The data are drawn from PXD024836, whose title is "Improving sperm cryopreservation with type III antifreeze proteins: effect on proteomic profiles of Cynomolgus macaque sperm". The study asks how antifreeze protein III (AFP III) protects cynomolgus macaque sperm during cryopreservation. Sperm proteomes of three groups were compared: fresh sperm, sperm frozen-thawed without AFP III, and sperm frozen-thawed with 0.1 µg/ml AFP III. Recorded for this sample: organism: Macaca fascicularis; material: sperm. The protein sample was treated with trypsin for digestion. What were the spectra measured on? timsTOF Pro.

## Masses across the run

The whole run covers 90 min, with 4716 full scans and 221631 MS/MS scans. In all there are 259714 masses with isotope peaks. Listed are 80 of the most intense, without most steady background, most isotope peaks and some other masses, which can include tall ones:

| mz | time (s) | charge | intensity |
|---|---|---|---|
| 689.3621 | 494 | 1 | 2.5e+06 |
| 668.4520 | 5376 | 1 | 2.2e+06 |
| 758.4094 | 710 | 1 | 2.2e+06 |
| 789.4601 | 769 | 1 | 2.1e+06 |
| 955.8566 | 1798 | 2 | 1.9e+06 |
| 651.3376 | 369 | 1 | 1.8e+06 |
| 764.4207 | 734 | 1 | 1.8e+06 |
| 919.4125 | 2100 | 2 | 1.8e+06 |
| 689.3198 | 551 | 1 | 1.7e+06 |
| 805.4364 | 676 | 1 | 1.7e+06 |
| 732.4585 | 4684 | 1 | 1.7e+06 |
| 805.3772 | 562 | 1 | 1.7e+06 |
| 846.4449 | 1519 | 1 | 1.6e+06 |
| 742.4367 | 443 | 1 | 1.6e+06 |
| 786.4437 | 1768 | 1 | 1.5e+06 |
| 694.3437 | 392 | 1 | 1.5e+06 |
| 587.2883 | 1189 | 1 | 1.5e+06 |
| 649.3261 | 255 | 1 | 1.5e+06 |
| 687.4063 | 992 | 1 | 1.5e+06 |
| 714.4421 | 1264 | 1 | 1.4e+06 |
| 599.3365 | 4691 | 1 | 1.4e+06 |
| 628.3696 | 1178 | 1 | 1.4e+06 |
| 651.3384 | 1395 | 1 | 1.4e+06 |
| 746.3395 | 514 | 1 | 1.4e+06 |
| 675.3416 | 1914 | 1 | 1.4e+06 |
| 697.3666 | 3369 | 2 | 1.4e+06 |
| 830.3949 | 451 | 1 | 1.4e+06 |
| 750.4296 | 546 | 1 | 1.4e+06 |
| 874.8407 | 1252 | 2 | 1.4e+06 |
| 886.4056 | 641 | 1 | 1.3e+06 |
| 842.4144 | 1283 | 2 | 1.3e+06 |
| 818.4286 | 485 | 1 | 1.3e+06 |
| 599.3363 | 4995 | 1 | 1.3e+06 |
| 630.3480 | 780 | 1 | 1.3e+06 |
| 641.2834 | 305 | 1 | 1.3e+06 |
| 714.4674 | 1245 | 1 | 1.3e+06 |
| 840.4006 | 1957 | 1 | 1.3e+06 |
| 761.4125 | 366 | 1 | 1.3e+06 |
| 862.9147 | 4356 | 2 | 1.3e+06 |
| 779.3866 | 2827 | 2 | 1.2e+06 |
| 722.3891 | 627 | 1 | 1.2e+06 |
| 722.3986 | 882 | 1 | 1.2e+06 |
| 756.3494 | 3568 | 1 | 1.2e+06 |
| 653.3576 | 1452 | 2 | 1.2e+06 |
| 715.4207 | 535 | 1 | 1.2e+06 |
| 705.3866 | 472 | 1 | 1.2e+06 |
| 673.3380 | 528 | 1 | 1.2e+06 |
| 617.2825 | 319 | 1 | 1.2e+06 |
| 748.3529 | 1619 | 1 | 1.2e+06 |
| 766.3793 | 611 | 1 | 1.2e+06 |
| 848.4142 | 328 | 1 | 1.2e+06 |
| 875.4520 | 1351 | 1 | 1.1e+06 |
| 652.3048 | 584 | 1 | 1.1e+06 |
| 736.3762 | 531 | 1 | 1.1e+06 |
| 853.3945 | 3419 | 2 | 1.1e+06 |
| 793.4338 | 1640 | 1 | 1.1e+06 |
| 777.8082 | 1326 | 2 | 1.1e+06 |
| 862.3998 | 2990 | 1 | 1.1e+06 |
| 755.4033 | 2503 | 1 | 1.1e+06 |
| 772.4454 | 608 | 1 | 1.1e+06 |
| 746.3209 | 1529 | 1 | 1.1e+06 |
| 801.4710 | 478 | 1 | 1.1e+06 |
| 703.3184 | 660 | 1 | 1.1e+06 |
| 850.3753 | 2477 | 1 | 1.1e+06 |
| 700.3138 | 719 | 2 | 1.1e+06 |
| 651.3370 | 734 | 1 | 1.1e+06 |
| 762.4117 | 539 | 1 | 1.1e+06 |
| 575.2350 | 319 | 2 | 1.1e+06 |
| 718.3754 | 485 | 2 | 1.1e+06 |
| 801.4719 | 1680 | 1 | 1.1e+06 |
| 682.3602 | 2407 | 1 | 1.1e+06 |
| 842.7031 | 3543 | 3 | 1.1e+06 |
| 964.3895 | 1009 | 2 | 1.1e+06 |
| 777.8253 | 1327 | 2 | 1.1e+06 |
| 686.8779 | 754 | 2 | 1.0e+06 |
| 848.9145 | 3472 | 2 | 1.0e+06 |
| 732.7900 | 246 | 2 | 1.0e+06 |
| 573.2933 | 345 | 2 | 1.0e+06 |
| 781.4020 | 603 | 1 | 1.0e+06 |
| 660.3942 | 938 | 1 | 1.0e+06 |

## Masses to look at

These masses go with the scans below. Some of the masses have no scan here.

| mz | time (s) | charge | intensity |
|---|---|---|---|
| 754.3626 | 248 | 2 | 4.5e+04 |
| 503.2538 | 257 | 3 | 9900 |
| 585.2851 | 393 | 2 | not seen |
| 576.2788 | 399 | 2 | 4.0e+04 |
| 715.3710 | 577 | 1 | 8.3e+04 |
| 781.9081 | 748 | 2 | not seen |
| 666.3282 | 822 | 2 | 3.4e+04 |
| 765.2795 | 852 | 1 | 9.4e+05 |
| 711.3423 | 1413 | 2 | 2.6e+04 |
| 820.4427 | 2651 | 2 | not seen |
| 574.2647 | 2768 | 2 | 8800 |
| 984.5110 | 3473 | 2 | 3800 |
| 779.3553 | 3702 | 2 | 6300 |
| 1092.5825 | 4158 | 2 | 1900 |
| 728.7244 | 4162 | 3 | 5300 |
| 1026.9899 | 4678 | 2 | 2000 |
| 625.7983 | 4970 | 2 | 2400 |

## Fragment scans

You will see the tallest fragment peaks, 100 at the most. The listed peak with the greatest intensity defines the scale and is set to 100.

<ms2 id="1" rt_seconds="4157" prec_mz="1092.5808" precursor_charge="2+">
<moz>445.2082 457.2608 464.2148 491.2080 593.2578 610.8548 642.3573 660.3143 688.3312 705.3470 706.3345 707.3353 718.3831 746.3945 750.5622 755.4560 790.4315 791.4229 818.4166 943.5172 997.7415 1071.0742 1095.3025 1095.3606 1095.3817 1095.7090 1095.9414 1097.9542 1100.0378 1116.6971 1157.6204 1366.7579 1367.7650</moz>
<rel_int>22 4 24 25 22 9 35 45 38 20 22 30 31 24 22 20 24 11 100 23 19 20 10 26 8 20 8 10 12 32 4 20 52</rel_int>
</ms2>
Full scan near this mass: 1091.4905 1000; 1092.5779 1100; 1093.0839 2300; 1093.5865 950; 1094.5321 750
Call: TPYTELLPITNWLNKPQR
Estimated probability: 60%
Alternatives: another sequence or form, probability 40%
Ions assigned: b4-H2O (445.2082), y5 (642.3573), b6 (705.3470), y6 (755.4560), a7 (790.4315), b7 (818.4166), y11 (1366.7579)

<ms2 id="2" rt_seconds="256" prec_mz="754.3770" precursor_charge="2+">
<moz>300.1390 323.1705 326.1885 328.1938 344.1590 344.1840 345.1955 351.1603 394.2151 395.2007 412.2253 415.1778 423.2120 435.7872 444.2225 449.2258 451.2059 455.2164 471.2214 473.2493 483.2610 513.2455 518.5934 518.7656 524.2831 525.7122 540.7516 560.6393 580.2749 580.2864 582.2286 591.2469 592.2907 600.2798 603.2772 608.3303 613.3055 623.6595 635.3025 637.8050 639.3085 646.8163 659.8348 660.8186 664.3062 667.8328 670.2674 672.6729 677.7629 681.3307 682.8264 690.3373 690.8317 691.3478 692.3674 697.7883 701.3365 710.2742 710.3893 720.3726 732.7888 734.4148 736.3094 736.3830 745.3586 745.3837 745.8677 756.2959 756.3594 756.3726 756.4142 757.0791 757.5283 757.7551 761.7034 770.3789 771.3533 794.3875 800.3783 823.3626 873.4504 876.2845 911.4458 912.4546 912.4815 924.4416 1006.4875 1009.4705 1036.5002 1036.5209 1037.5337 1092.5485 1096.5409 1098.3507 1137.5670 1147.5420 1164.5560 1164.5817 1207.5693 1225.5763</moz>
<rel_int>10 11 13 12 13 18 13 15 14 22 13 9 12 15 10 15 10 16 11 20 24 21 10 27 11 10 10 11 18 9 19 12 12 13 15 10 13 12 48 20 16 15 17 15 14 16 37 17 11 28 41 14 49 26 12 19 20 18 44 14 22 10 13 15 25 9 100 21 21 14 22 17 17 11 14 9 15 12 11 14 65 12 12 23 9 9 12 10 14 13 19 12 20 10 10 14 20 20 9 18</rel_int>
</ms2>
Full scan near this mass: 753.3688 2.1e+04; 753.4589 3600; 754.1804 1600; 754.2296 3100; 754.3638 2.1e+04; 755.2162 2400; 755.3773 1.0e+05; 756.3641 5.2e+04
Call: KSQQYYLNAQHK
Estimated probability: 99%
Alternatives: none
Ions assigned: b3-H2O (326.1885), b3 (344.1840), y3-H2O (394.2151), y3-NH3 (395.2007), y3 (412.2253), b4-NH3 (455.2164), y4 (483.2610), b8²⁺ (513.2455), y8²⁺ (518.7656), y5-NH3 (580.2864), b5 (635.3025), y10²⁺ (646.8163), b11²⁺ (681.3307), y11²⁺ (690.3373), y6 (710.3893), p-H2O²⁺ (745.3837), p-NH3²⁺ (745.8677), y7 (873.4504), b7 (911.4458), y8 (1036.5209), b9 (1096.5409), y9-NH3 (1147.5420), y9 (1164.5817), b10-NH3 (1207.5693)

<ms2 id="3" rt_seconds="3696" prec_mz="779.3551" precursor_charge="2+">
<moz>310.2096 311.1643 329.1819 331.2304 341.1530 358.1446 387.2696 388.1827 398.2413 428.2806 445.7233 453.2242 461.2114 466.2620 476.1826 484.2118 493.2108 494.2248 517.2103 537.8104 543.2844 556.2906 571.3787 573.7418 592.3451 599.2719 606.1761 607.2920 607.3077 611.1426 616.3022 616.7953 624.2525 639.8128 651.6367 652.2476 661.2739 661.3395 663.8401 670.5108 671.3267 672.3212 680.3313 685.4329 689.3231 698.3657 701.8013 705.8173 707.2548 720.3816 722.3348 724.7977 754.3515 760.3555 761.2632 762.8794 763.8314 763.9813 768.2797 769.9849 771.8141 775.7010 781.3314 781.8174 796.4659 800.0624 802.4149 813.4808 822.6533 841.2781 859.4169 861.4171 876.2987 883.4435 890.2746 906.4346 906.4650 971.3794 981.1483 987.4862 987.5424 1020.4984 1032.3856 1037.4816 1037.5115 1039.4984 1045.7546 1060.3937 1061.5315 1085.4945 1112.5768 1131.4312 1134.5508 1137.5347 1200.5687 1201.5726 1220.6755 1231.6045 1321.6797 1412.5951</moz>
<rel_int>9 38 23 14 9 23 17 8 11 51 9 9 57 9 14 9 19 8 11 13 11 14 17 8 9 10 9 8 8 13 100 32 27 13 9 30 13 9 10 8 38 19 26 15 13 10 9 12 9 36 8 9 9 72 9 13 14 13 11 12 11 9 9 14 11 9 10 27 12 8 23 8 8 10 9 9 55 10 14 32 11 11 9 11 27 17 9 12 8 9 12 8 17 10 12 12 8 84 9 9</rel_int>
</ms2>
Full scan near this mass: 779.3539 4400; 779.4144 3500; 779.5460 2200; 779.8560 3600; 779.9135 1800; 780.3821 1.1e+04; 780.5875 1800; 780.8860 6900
Call: GGWGYMWEYPIAK
Estimated probability: 99%
Alternatives: none
Ions assigned: y3 (331.2304), b4 (358.1446), y4 (428.2806), a6 (624.2525), b6 (652.2476), y6 (720.3816), y11²⁺ (722.3348), y7 (906.4650), y8 (1037.5115), y9 (1200.5687), y9 M+1 (1201.5726)

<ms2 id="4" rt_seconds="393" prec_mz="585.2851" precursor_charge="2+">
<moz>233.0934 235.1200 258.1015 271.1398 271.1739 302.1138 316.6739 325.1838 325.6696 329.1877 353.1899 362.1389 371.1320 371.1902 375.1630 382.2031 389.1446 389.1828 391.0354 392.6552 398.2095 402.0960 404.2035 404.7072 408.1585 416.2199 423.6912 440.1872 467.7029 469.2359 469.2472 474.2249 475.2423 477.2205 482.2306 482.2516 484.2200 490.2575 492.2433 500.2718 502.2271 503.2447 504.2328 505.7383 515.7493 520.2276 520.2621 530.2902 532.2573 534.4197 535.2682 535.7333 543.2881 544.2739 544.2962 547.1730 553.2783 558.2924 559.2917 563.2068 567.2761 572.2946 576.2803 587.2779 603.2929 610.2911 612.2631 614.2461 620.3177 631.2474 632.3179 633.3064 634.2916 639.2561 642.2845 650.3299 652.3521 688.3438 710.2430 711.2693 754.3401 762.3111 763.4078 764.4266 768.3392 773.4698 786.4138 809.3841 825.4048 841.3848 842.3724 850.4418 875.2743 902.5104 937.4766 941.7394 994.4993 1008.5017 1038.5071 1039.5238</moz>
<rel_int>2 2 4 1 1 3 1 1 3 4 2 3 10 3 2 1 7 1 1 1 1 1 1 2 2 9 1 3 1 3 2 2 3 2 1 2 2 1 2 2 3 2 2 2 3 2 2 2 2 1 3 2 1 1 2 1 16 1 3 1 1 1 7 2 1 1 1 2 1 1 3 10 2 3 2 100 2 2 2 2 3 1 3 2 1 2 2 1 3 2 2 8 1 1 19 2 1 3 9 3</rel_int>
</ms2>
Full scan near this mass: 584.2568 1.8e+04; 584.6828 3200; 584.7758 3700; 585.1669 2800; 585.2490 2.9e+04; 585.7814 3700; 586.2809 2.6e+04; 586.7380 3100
Call: MTSSLPHSPGR
Estimated probability: 99%
Alternatives: none
Ions assigned: b2 (233.0934), b3-H2O (302.1138), y6²⁺ (325.6696), y3 (329.1877), y7²⁺ (382.2031), b4-H2O (389.1446), y4-H2O (398.2095), y4 (416.2199), y9²⁺ (469.2472), b5-H2O (502.2271), y5-H2O (535.2682), y5 (553.2783), p-H2O²⁺ (576.2803), y6-H2O (632.3179), y6-NH3 (633.3064), y6 (650.3299), b7 (754.3401), y7 (763.4078), b8 (841.3848), y8 (850.4418), y9 (937.4766), y10 (1038.5071)

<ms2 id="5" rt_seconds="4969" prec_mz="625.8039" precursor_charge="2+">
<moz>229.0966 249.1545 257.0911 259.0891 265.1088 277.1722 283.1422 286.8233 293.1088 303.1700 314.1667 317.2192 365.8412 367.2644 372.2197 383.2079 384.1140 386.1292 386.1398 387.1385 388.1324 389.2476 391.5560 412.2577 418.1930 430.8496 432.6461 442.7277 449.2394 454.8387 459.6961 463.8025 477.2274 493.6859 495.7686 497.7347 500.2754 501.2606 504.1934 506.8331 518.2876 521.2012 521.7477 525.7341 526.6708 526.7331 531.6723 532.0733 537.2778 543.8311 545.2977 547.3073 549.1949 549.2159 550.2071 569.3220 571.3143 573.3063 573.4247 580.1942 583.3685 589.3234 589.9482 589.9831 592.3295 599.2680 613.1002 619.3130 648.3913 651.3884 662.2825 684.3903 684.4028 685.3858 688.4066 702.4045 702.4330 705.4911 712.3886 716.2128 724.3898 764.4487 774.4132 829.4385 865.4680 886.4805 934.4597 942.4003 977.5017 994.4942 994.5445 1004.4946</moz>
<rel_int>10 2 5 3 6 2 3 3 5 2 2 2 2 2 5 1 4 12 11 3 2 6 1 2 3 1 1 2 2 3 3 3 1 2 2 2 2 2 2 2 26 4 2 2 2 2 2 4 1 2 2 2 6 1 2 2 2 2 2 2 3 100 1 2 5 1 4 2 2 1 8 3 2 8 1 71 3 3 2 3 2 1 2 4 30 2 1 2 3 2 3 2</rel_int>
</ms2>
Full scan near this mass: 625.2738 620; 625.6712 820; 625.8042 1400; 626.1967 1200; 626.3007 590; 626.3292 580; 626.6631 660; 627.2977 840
Call: C[+39.9949]IEYLAELTR
Estimated probability: 75%
Alternatives: another sequence or form, probability 25%
Ions assigned: a2 (229.0966), b2 (257.0911), internal-EY (293.1088), internal-LAE (314.1667), y3-NH3 (372.2197), b3 (386.1398), y3 (389.2476), internal-EYLA (477.2274), y4-H2O (500.2754), y4-NH3 (501.2606), y4 (518.2876), a4 (521.2012), y9-H2O²⁺ (545.2977), b4 (549.1949), y5-H2O (571.3143), y5 (589.3234), b5 (662.2825), y6-H2O (684.4028), y6-NH3 (685.3858), y6 (702.4045), y7 (865.4680), y8 (994.4942)

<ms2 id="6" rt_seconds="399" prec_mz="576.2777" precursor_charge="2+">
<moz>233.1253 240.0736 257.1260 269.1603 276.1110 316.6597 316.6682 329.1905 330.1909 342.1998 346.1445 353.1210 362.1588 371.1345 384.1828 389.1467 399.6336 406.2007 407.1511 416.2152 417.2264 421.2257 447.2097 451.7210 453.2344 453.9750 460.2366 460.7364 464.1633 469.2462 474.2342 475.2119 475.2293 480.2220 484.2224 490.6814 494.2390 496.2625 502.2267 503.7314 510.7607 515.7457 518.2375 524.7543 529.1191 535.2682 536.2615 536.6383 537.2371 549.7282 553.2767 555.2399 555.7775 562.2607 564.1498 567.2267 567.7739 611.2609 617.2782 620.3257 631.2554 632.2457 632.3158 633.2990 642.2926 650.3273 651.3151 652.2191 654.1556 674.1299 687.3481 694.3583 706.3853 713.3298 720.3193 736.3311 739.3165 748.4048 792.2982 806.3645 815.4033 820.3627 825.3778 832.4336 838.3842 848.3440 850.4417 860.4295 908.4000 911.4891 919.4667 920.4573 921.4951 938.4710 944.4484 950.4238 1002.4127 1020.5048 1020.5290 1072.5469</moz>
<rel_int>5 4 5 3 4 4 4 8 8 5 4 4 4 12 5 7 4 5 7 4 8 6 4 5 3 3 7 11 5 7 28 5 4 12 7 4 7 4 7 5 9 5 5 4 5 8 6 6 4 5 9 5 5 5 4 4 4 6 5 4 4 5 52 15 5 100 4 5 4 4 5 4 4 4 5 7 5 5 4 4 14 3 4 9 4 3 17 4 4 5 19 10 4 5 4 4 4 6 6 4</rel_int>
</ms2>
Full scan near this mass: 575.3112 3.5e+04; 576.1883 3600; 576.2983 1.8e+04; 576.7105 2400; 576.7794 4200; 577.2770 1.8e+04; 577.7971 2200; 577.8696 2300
Against scan 4, the neutral mass is about 18.01 Da lighter. The peaks in common include scan 4's y3, y4, y5, y6 and y8. Shifted by that mass, divided by the ion's charge: scan 4's b7 to 736.3311, y9 to 919.4667, y9²⁺ to 460.2366.
Call: MTS[-18.0106]SLPHSPGR
Estimated probability: 70%
Alternatives: MTSS[-18.0106]LPHSPGR, probability 15%; another sequence or form, probability 15%
Ions assigned, assuming the first: y6-H2O²⁺ (316.6682), y3 (329.1905), b4-H2O (371.1345), b4 (389.1467), y4 (416.2152), y9-NH3²⁺ (451.7210), y9²⁺ (460.2366), a5 (474.2342), b10-H2O²⁺ (480.2220), b5-H2O (484.2224), b5 (502.2267), y10²⁺ (510.7607), y5-H2O (535.2682), y5-NH3 (536.2615), y5 (553.2767), p-NH3²⁺ (567.7739), y6-H2O (632.3158), y6-NH3 (633.2990), y6 (650.3273), b7 (736.3311), y8-H2O (832.4336), y8 (850.4417), y9 (919.4667), y10 (1020.5290)

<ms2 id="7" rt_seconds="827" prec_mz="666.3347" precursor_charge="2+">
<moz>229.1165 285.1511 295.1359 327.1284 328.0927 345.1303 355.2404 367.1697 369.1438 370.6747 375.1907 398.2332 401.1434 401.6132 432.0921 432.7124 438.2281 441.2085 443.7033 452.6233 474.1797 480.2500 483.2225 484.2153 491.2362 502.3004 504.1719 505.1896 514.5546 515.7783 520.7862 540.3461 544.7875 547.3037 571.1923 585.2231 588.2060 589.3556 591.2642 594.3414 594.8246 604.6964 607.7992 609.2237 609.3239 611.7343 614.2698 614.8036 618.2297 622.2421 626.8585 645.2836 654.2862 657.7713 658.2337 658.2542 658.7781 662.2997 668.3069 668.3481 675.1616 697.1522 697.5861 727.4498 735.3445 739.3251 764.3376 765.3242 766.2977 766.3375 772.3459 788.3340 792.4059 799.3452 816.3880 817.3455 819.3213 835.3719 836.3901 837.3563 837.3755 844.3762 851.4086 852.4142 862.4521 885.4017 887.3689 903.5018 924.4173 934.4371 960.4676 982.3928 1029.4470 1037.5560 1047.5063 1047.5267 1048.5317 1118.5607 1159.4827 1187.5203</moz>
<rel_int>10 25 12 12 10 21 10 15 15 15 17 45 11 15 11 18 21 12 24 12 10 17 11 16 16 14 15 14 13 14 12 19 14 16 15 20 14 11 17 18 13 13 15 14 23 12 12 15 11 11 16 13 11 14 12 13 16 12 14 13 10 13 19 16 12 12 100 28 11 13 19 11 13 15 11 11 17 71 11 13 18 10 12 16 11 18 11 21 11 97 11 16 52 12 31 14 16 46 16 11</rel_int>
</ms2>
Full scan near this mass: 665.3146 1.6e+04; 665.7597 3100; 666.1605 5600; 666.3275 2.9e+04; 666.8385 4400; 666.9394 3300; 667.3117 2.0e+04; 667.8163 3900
Call: NVALVAGDTENTK
Estimated probability: 99%
Alternatives: none
Ions assigned: b3 (285.1511), b4 (398.2332), y4 (491.2362), y12²⁺ (609.3239), y7 (764.3376), y8-H2O (817.3455), y8 (835.3719), y9 (934.4371), y10 (1047.5267), y10 M+1 (1048.5317), y11 (1118.5607)

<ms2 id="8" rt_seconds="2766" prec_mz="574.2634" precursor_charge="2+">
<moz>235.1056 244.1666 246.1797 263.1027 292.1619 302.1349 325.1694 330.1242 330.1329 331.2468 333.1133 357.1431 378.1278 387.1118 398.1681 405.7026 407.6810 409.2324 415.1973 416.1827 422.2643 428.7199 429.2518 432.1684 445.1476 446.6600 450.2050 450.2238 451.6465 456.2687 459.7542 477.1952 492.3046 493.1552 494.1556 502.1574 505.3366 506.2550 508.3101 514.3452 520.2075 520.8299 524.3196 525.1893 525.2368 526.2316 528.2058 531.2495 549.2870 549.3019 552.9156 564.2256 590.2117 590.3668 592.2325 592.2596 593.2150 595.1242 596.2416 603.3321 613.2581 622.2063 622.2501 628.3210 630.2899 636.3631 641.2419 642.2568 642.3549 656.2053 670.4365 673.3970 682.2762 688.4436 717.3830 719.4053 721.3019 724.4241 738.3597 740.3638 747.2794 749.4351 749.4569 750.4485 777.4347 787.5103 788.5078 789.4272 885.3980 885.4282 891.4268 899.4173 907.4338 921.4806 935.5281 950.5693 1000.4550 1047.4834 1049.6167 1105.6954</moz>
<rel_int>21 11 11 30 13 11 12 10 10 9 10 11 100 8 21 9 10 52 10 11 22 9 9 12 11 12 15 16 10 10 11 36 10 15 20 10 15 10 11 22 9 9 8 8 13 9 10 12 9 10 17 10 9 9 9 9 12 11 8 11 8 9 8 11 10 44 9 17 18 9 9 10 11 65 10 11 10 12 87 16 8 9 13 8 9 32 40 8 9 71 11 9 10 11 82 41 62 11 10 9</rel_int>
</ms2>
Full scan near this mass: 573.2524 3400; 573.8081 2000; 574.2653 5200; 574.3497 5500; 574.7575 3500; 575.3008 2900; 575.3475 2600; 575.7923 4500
Call: FDFDDVYVK
Estimated probability: 99%
Alternatives: none
Ions assigned: a2 (235.1056), y2 (246.1797), b2 (263.1027), y4 (508.3101), b4 (525.1893), b5-H2O (622.2063), y6 (738.3597), y7 (885.4282), y8 (1000.4550)

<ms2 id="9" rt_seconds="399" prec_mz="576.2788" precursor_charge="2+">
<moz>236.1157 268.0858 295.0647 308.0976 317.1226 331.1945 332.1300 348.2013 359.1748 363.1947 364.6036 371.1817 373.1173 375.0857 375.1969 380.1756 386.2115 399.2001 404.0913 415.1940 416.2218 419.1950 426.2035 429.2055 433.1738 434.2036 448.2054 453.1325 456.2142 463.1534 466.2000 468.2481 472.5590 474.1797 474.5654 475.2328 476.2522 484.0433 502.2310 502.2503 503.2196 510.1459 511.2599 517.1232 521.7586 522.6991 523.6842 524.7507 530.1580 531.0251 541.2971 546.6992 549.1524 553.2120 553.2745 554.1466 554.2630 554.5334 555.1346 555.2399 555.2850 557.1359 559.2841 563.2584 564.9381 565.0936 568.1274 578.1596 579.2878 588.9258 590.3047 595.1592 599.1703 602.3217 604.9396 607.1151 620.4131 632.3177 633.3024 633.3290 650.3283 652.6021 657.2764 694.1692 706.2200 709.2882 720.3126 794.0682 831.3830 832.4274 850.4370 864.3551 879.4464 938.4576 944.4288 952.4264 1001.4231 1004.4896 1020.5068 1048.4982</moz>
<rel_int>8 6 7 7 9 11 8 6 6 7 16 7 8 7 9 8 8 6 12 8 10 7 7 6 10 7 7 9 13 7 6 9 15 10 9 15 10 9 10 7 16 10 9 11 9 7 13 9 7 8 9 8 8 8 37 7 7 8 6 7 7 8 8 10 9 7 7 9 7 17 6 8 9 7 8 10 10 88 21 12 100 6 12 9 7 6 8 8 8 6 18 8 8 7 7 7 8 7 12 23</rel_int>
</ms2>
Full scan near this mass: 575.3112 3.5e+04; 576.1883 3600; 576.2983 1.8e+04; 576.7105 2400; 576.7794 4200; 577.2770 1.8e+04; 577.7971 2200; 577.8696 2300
Call: MT[-18.0106]SSLPHSPGR
Estimated probability: 50%
Alternatives: MTS[-18.0106]SLPHSPGR, probability 35%; MTSS[-18.0106]LPHSPGR, probability 5%
Ions assigned, assuming the first: y4-NH3 (399.2001), y4 (416.2218), internal-PHSP (419.1950), b5 (502.2310), y10-NH3²⁺ (502.2503), y5 (553.2745), y6-H2O (632.3177), y6-NH3 (633.3024), y6 (650.3283), y8-H2O (832.4274), y8 (850.4370), y10 (1020.5068)

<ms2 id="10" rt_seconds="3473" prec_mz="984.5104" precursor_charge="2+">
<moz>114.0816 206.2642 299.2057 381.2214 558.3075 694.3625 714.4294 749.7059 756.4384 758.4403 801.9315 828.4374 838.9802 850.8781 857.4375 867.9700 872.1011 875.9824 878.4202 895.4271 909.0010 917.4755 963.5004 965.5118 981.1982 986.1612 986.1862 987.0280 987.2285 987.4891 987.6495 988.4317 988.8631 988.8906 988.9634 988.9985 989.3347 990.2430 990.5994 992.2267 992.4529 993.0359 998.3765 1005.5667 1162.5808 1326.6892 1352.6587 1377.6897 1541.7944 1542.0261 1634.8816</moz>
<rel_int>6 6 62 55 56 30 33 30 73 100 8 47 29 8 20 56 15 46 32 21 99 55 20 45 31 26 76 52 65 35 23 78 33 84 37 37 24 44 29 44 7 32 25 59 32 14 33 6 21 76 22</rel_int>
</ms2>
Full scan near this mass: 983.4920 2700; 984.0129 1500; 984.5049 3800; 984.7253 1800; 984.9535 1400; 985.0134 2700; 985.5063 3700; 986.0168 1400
Call: no reliable match

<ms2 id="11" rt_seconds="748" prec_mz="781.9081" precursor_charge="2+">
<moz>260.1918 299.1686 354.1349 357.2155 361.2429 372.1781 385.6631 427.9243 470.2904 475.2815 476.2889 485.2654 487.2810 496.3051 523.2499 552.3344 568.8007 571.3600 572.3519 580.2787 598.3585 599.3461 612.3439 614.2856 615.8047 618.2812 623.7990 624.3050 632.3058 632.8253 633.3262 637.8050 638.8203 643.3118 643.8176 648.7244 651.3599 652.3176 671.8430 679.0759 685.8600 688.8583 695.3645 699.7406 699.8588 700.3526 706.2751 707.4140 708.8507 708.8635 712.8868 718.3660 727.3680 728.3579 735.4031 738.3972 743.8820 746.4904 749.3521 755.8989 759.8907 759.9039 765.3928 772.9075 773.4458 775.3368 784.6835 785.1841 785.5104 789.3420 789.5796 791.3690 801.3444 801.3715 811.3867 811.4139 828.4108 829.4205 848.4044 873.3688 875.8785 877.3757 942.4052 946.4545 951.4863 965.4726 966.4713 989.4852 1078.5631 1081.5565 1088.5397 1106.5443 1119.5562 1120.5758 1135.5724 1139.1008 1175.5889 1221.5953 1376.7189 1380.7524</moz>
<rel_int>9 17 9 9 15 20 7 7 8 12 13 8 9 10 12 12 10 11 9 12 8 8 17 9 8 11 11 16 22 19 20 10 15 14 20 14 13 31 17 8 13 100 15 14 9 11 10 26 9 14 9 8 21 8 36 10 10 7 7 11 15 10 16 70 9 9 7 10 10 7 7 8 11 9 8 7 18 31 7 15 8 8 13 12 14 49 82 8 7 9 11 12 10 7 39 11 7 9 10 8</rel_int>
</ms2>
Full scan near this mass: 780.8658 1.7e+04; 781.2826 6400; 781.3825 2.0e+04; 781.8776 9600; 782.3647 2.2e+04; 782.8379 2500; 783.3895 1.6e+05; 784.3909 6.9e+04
Call: SVIQGIHTDHNTLK
Estimated probability: 99%
Alternatives: none
Ions assigned: y2 (260.1918), internal-IQG (299.1686), y3 (361.2429), y4 (475.2815), b5 (485.2654), b6 (598.3585), y5 (612.3439), y11-NH3²⁺ (623.7990), y11-NH3²⁺ M+1 (624.3050), b12-H2O²⁺ (643.3118), b12-NH3²⁺ (643.8176), b12²⁺ (652.3176), y12²⁺ (688.8583), b13-H2O²⁺ (699.8588), b13-NH3²⁺ (700.3526), a7 (707.4140), b13²⁺ (708.8635), y6 (727.3680), b7 (735.4031), y13²⁺ (738.3972), p-H2O²⁺ (772.9075), y7-NH3 (811.3867), y7 (828.4108), b9 (951.4863), y8 (965.4726), y9 (1078.5631), b10 (1088.5397), y10 (1135.5724), y12 (1376.7189)

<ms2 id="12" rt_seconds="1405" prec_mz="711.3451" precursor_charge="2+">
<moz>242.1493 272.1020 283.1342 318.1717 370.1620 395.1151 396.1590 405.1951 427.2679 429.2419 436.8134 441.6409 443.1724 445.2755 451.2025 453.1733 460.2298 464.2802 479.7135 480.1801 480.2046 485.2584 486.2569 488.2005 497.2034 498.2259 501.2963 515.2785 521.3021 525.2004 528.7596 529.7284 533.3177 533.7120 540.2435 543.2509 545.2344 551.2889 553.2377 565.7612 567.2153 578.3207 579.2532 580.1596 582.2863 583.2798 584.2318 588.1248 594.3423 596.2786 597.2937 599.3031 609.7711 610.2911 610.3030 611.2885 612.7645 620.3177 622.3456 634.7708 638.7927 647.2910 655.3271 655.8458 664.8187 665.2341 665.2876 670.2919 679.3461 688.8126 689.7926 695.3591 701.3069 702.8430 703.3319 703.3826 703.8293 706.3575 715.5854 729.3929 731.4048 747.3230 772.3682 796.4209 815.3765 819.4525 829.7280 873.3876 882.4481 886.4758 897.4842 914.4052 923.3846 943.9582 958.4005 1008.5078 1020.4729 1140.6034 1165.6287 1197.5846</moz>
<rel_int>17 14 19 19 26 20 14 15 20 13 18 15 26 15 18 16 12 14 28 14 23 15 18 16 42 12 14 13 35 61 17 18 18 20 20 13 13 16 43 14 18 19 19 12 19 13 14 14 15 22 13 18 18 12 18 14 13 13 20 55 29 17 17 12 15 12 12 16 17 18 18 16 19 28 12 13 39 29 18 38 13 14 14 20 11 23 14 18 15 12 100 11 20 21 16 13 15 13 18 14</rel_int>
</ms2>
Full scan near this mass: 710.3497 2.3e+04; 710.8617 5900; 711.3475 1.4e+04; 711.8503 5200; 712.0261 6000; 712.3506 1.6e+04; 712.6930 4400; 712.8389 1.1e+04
Call: GGSGHEPAHAGFIGK
Estimated probability: 65%
Alternatives: another sequence or form, probability 35%
Ions assigned: b5 (396.1590), y4 (464.2802), a6 (497.2034), y5 (521.3021), b6 (525.2004), b12²⁺ (553.2377), y11²⁺ (582.2863), b13²⁺ (609.7711), y7 (729.3929), y9 (897.4842), b11 (958.4005), y10-H2O (1008.5078)

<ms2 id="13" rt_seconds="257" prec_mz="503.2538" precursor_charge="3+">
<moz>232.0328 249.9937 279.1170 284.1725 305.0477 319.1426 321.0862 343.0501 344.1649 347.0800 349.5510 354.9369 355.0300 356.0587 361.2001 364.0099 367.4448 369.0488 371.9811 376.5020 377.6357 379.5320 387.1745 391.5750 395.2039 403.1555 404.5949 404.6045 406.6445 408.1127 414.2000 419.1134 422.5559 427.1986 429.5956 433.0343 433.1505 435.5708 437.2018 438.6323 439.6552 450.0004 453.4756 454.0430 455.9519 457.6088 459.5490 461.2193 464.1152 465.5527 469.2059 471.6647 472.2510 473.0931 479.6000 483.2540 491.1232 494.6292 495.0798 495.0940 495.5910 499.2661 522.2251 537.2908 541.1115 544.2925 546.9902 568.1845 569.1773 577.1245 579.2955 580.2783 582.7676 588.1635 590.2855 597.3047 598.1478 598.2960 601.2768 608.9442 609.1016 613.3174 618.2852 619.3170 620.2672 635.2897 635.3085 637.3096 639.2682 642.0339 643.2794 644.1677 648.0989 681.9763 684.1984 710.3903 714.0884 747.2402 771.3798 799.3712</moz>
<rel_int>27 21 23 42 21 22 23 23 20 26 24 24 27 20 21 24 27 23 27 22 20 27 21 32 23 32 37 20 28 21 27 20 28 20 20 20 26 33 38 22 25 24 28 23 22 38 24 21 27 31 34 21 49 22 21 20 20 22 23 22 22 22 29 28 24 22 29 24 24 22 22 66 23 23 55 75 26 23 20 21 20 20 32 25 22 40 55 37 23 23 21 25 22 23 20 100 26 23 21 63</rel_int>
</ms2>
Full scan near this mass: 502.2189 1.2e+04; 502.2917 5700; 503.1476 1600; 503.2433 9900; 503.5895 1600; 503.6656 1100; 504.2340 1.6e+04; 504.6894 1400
Call: KSQQYYLNAQHK
Estimated probability: 90%
Alternatives: none
Ions assigned: y2 (284.1725), y3-NH3 (395.2039), b4 (472.2510), y5-NH3 (580.2783), y5 (597.3047), b5-NH3 (618.2852), b5 (635.3085), y6 (710.3903)

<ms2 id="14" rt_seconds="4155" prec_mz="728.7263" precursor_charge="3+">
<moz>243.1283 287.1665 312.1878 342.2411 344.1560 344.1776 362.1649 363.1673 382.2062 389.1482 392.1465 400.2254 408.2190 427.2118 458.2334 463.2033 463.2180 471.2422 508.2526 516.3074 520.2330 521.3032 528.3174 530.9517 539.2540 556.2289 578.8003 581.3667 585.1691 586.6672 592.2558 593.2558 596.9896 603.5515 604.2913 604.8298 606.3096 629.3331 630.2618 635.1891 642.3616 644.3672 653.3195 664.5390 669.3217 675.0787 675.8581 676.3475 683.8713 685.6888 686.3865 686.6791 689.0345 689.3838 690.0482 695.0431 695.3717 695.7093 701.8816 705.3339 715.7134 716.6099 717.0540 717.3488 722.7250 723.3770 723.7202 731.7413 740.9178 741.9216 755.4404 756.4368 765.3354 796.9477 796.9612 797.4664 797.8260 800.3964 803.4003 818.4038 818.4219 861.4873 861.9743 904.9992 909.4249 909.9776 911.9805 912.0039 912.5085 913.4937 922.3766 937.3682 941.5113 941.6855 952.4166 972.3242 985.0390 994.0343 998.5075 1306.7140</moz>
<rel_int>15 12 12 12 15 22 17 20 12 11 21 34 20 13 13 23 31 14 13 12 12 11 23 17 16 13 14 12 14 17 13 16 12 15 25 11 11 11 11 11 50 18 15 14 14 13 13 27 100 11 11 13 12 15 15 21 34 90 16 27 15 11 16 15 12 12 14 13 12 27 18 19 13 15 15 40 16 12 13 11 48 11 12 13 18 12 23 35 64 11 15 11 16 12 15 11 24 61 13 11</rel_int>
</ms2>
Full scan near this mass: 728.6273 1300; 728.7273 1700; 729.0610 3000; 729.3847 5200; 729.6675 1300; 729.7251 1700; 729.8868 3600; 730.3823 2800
Call: TPYTELLPITNWLNKPQR
Estimated probability: 99%
Alternatives: none
Ions assigned: internal-PIT (312.1878), b3-H2O (344.1560), internal-TEL (344.1776), b3 (362.1649), y3 (400.2254), b4 (463.2180), y4 (528.3174), y9²⁺ (578.8003), b5 (592.2558), internal-PYTEL (604.2913), y5 (642.3616), y11²⁺ (683.8713), y17³⁺ (695.0431), y17³⁺ M+1 (695.3717), b6 (705.3339), p-H2O³⁺ (722.7250), y6 (755.4404), y13²⁺ (796.9612), b7-H2O (800.3964), b7 (818.4219), y14²⁺ (861.4873), y15²⁺ (912.0039), y15²⁺ M+1 (912.5085), b16²⁺ (941.5113), y16-NH3²⁺ (985.0390)

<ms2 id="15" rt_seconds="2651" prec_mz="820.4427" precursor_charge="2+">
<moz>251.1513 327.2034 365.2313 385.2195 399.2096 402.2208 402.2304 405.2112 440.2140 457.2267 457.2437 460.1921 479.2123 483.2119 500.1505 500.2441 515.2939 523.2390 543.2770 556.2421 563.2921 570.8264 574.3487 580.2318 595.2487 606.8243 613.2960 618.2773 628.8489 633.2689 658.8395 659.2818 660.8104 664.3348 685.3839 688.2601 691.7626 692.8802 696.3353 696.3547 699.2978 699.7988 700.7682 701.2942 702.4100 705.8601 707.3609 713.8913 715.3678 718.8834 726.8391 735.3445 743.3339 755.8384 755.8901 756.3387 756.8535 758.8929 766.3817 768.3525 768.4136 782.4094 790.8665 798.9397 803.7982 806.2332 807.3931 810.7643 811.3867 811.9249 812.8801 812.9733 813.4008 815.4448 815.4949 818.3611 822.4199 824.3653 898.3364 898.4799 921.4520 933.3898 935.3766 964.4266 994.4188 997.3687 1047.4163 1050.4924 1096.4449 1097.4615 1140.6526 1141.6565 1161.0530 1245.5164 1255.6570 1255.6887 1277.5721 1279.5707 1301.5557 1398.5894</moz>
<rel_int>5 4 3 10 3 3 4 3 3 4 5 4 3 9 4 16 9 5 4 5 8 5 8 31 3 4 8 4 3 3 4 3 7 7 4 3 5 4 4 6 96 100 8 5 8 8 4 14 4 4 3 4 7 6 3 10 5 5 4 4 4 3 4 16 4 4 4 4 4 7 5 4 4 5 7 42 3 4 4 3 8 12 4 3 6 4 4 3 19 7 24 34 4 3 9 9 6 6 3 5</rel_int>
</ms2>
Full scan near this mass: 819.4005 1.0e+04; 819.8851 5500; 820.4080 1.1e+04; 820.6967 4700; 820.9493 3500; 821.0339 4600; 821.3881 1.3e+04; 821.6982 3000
Call: NVK[+43.0058]DPVEIQTLVNK
Estimated probability: 40%
Alternatives: another sequence or form, probability 60%
Ions assigned: b3 (385.2195), b4-NH3 (483.2119), b4 (500.2441), y10²⁺ (570.8264), y5 (574.3487), y6-NH3 (685.3839), b6 (696.3547), y6 (702.4100), y12²⁺ (713.8913), b7-H2O (807.3931), p-NH3²⁺ (811.9249), y7 (815.4949), b8-NH3 (921.4520), y10 (1140.6526), y10 M+1 (1141.6565), y11 (1255.6887)

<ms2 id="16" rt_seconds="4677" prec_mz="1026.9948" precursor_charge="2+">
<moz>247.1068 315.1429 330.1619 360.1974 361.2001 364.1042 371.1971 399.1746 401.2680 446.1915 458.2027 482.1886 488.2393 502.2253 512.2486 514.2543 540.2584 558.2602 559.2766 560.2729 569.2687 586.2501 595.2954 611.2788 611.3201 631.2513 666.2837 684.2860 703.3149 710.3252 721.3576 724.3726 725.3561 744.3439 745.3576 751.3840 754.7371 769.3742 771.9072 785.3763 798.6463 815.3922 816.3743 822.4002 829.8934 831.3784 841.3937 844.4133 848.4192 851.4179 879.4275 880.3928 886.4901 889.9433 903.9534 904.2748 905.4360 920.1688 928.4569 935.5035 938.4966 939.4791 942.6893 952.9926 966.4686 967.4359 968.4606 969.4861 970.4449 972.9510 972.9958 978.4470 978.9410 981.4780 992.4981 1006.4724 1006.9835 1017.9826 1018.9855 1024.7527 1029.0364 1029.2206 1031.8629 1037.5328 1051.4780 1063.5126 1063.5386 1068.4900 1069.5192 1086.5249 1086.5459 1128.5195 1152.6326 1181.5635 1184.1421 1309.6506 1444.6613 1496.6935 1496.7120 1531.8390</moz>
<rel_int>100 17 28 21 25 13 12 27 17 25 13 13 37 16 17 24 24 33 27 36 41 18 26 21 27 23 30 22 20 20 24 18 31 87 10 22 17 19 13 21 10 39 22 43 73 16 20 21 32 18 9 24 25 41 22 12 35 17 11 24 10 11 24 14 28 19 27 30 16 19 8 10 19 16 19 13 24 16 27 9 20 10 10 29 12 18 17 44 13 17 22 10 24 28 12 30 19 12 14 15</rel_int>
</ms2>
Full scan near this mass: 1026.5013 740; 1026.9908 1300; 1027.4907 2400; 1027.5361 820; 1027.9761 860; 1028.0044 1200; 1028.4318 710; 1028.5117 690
Call: unknown

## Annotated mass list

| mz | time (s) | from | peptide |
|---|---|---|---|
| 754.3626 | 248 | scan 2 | KSQQYYLNAQHK |
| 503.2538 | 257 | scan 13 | KSQQYYLNAQHK |
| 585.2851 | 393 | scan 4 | MTSSLPHSPGR |
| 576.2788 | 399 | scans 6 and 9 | MTS[-18.0106]SLPHSPGR (site uncertain) |
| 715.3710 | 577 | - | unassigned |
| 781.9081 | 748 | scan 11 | SVIQGIHTDHNTLK |
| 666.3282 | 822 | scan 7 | NVALVAGDTENTK |
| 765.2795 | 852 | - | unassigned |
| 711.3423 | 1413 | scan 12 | GGSGHEPAHAGFIGK (uncertain) |
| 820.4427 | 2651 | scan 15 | NVK[+43.0058]DPVEIQTLVNK (only a guess) |
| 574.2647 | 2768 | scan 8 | FDFDDVYVK |
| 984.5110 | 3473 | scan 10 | unassigned |
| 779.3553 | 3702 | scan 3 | GGWGYMWEYPIAK |
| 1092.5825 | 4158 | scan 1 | TPYTELLPITNWLNKPQR (uncertain) |
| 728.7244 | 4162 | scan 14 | TPYTELLPITNWLNKPQR |
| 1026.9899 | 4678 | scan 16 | unassigned |
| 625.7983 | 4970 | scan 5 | C[+39.9949]IEYLAELTR (uncertain) |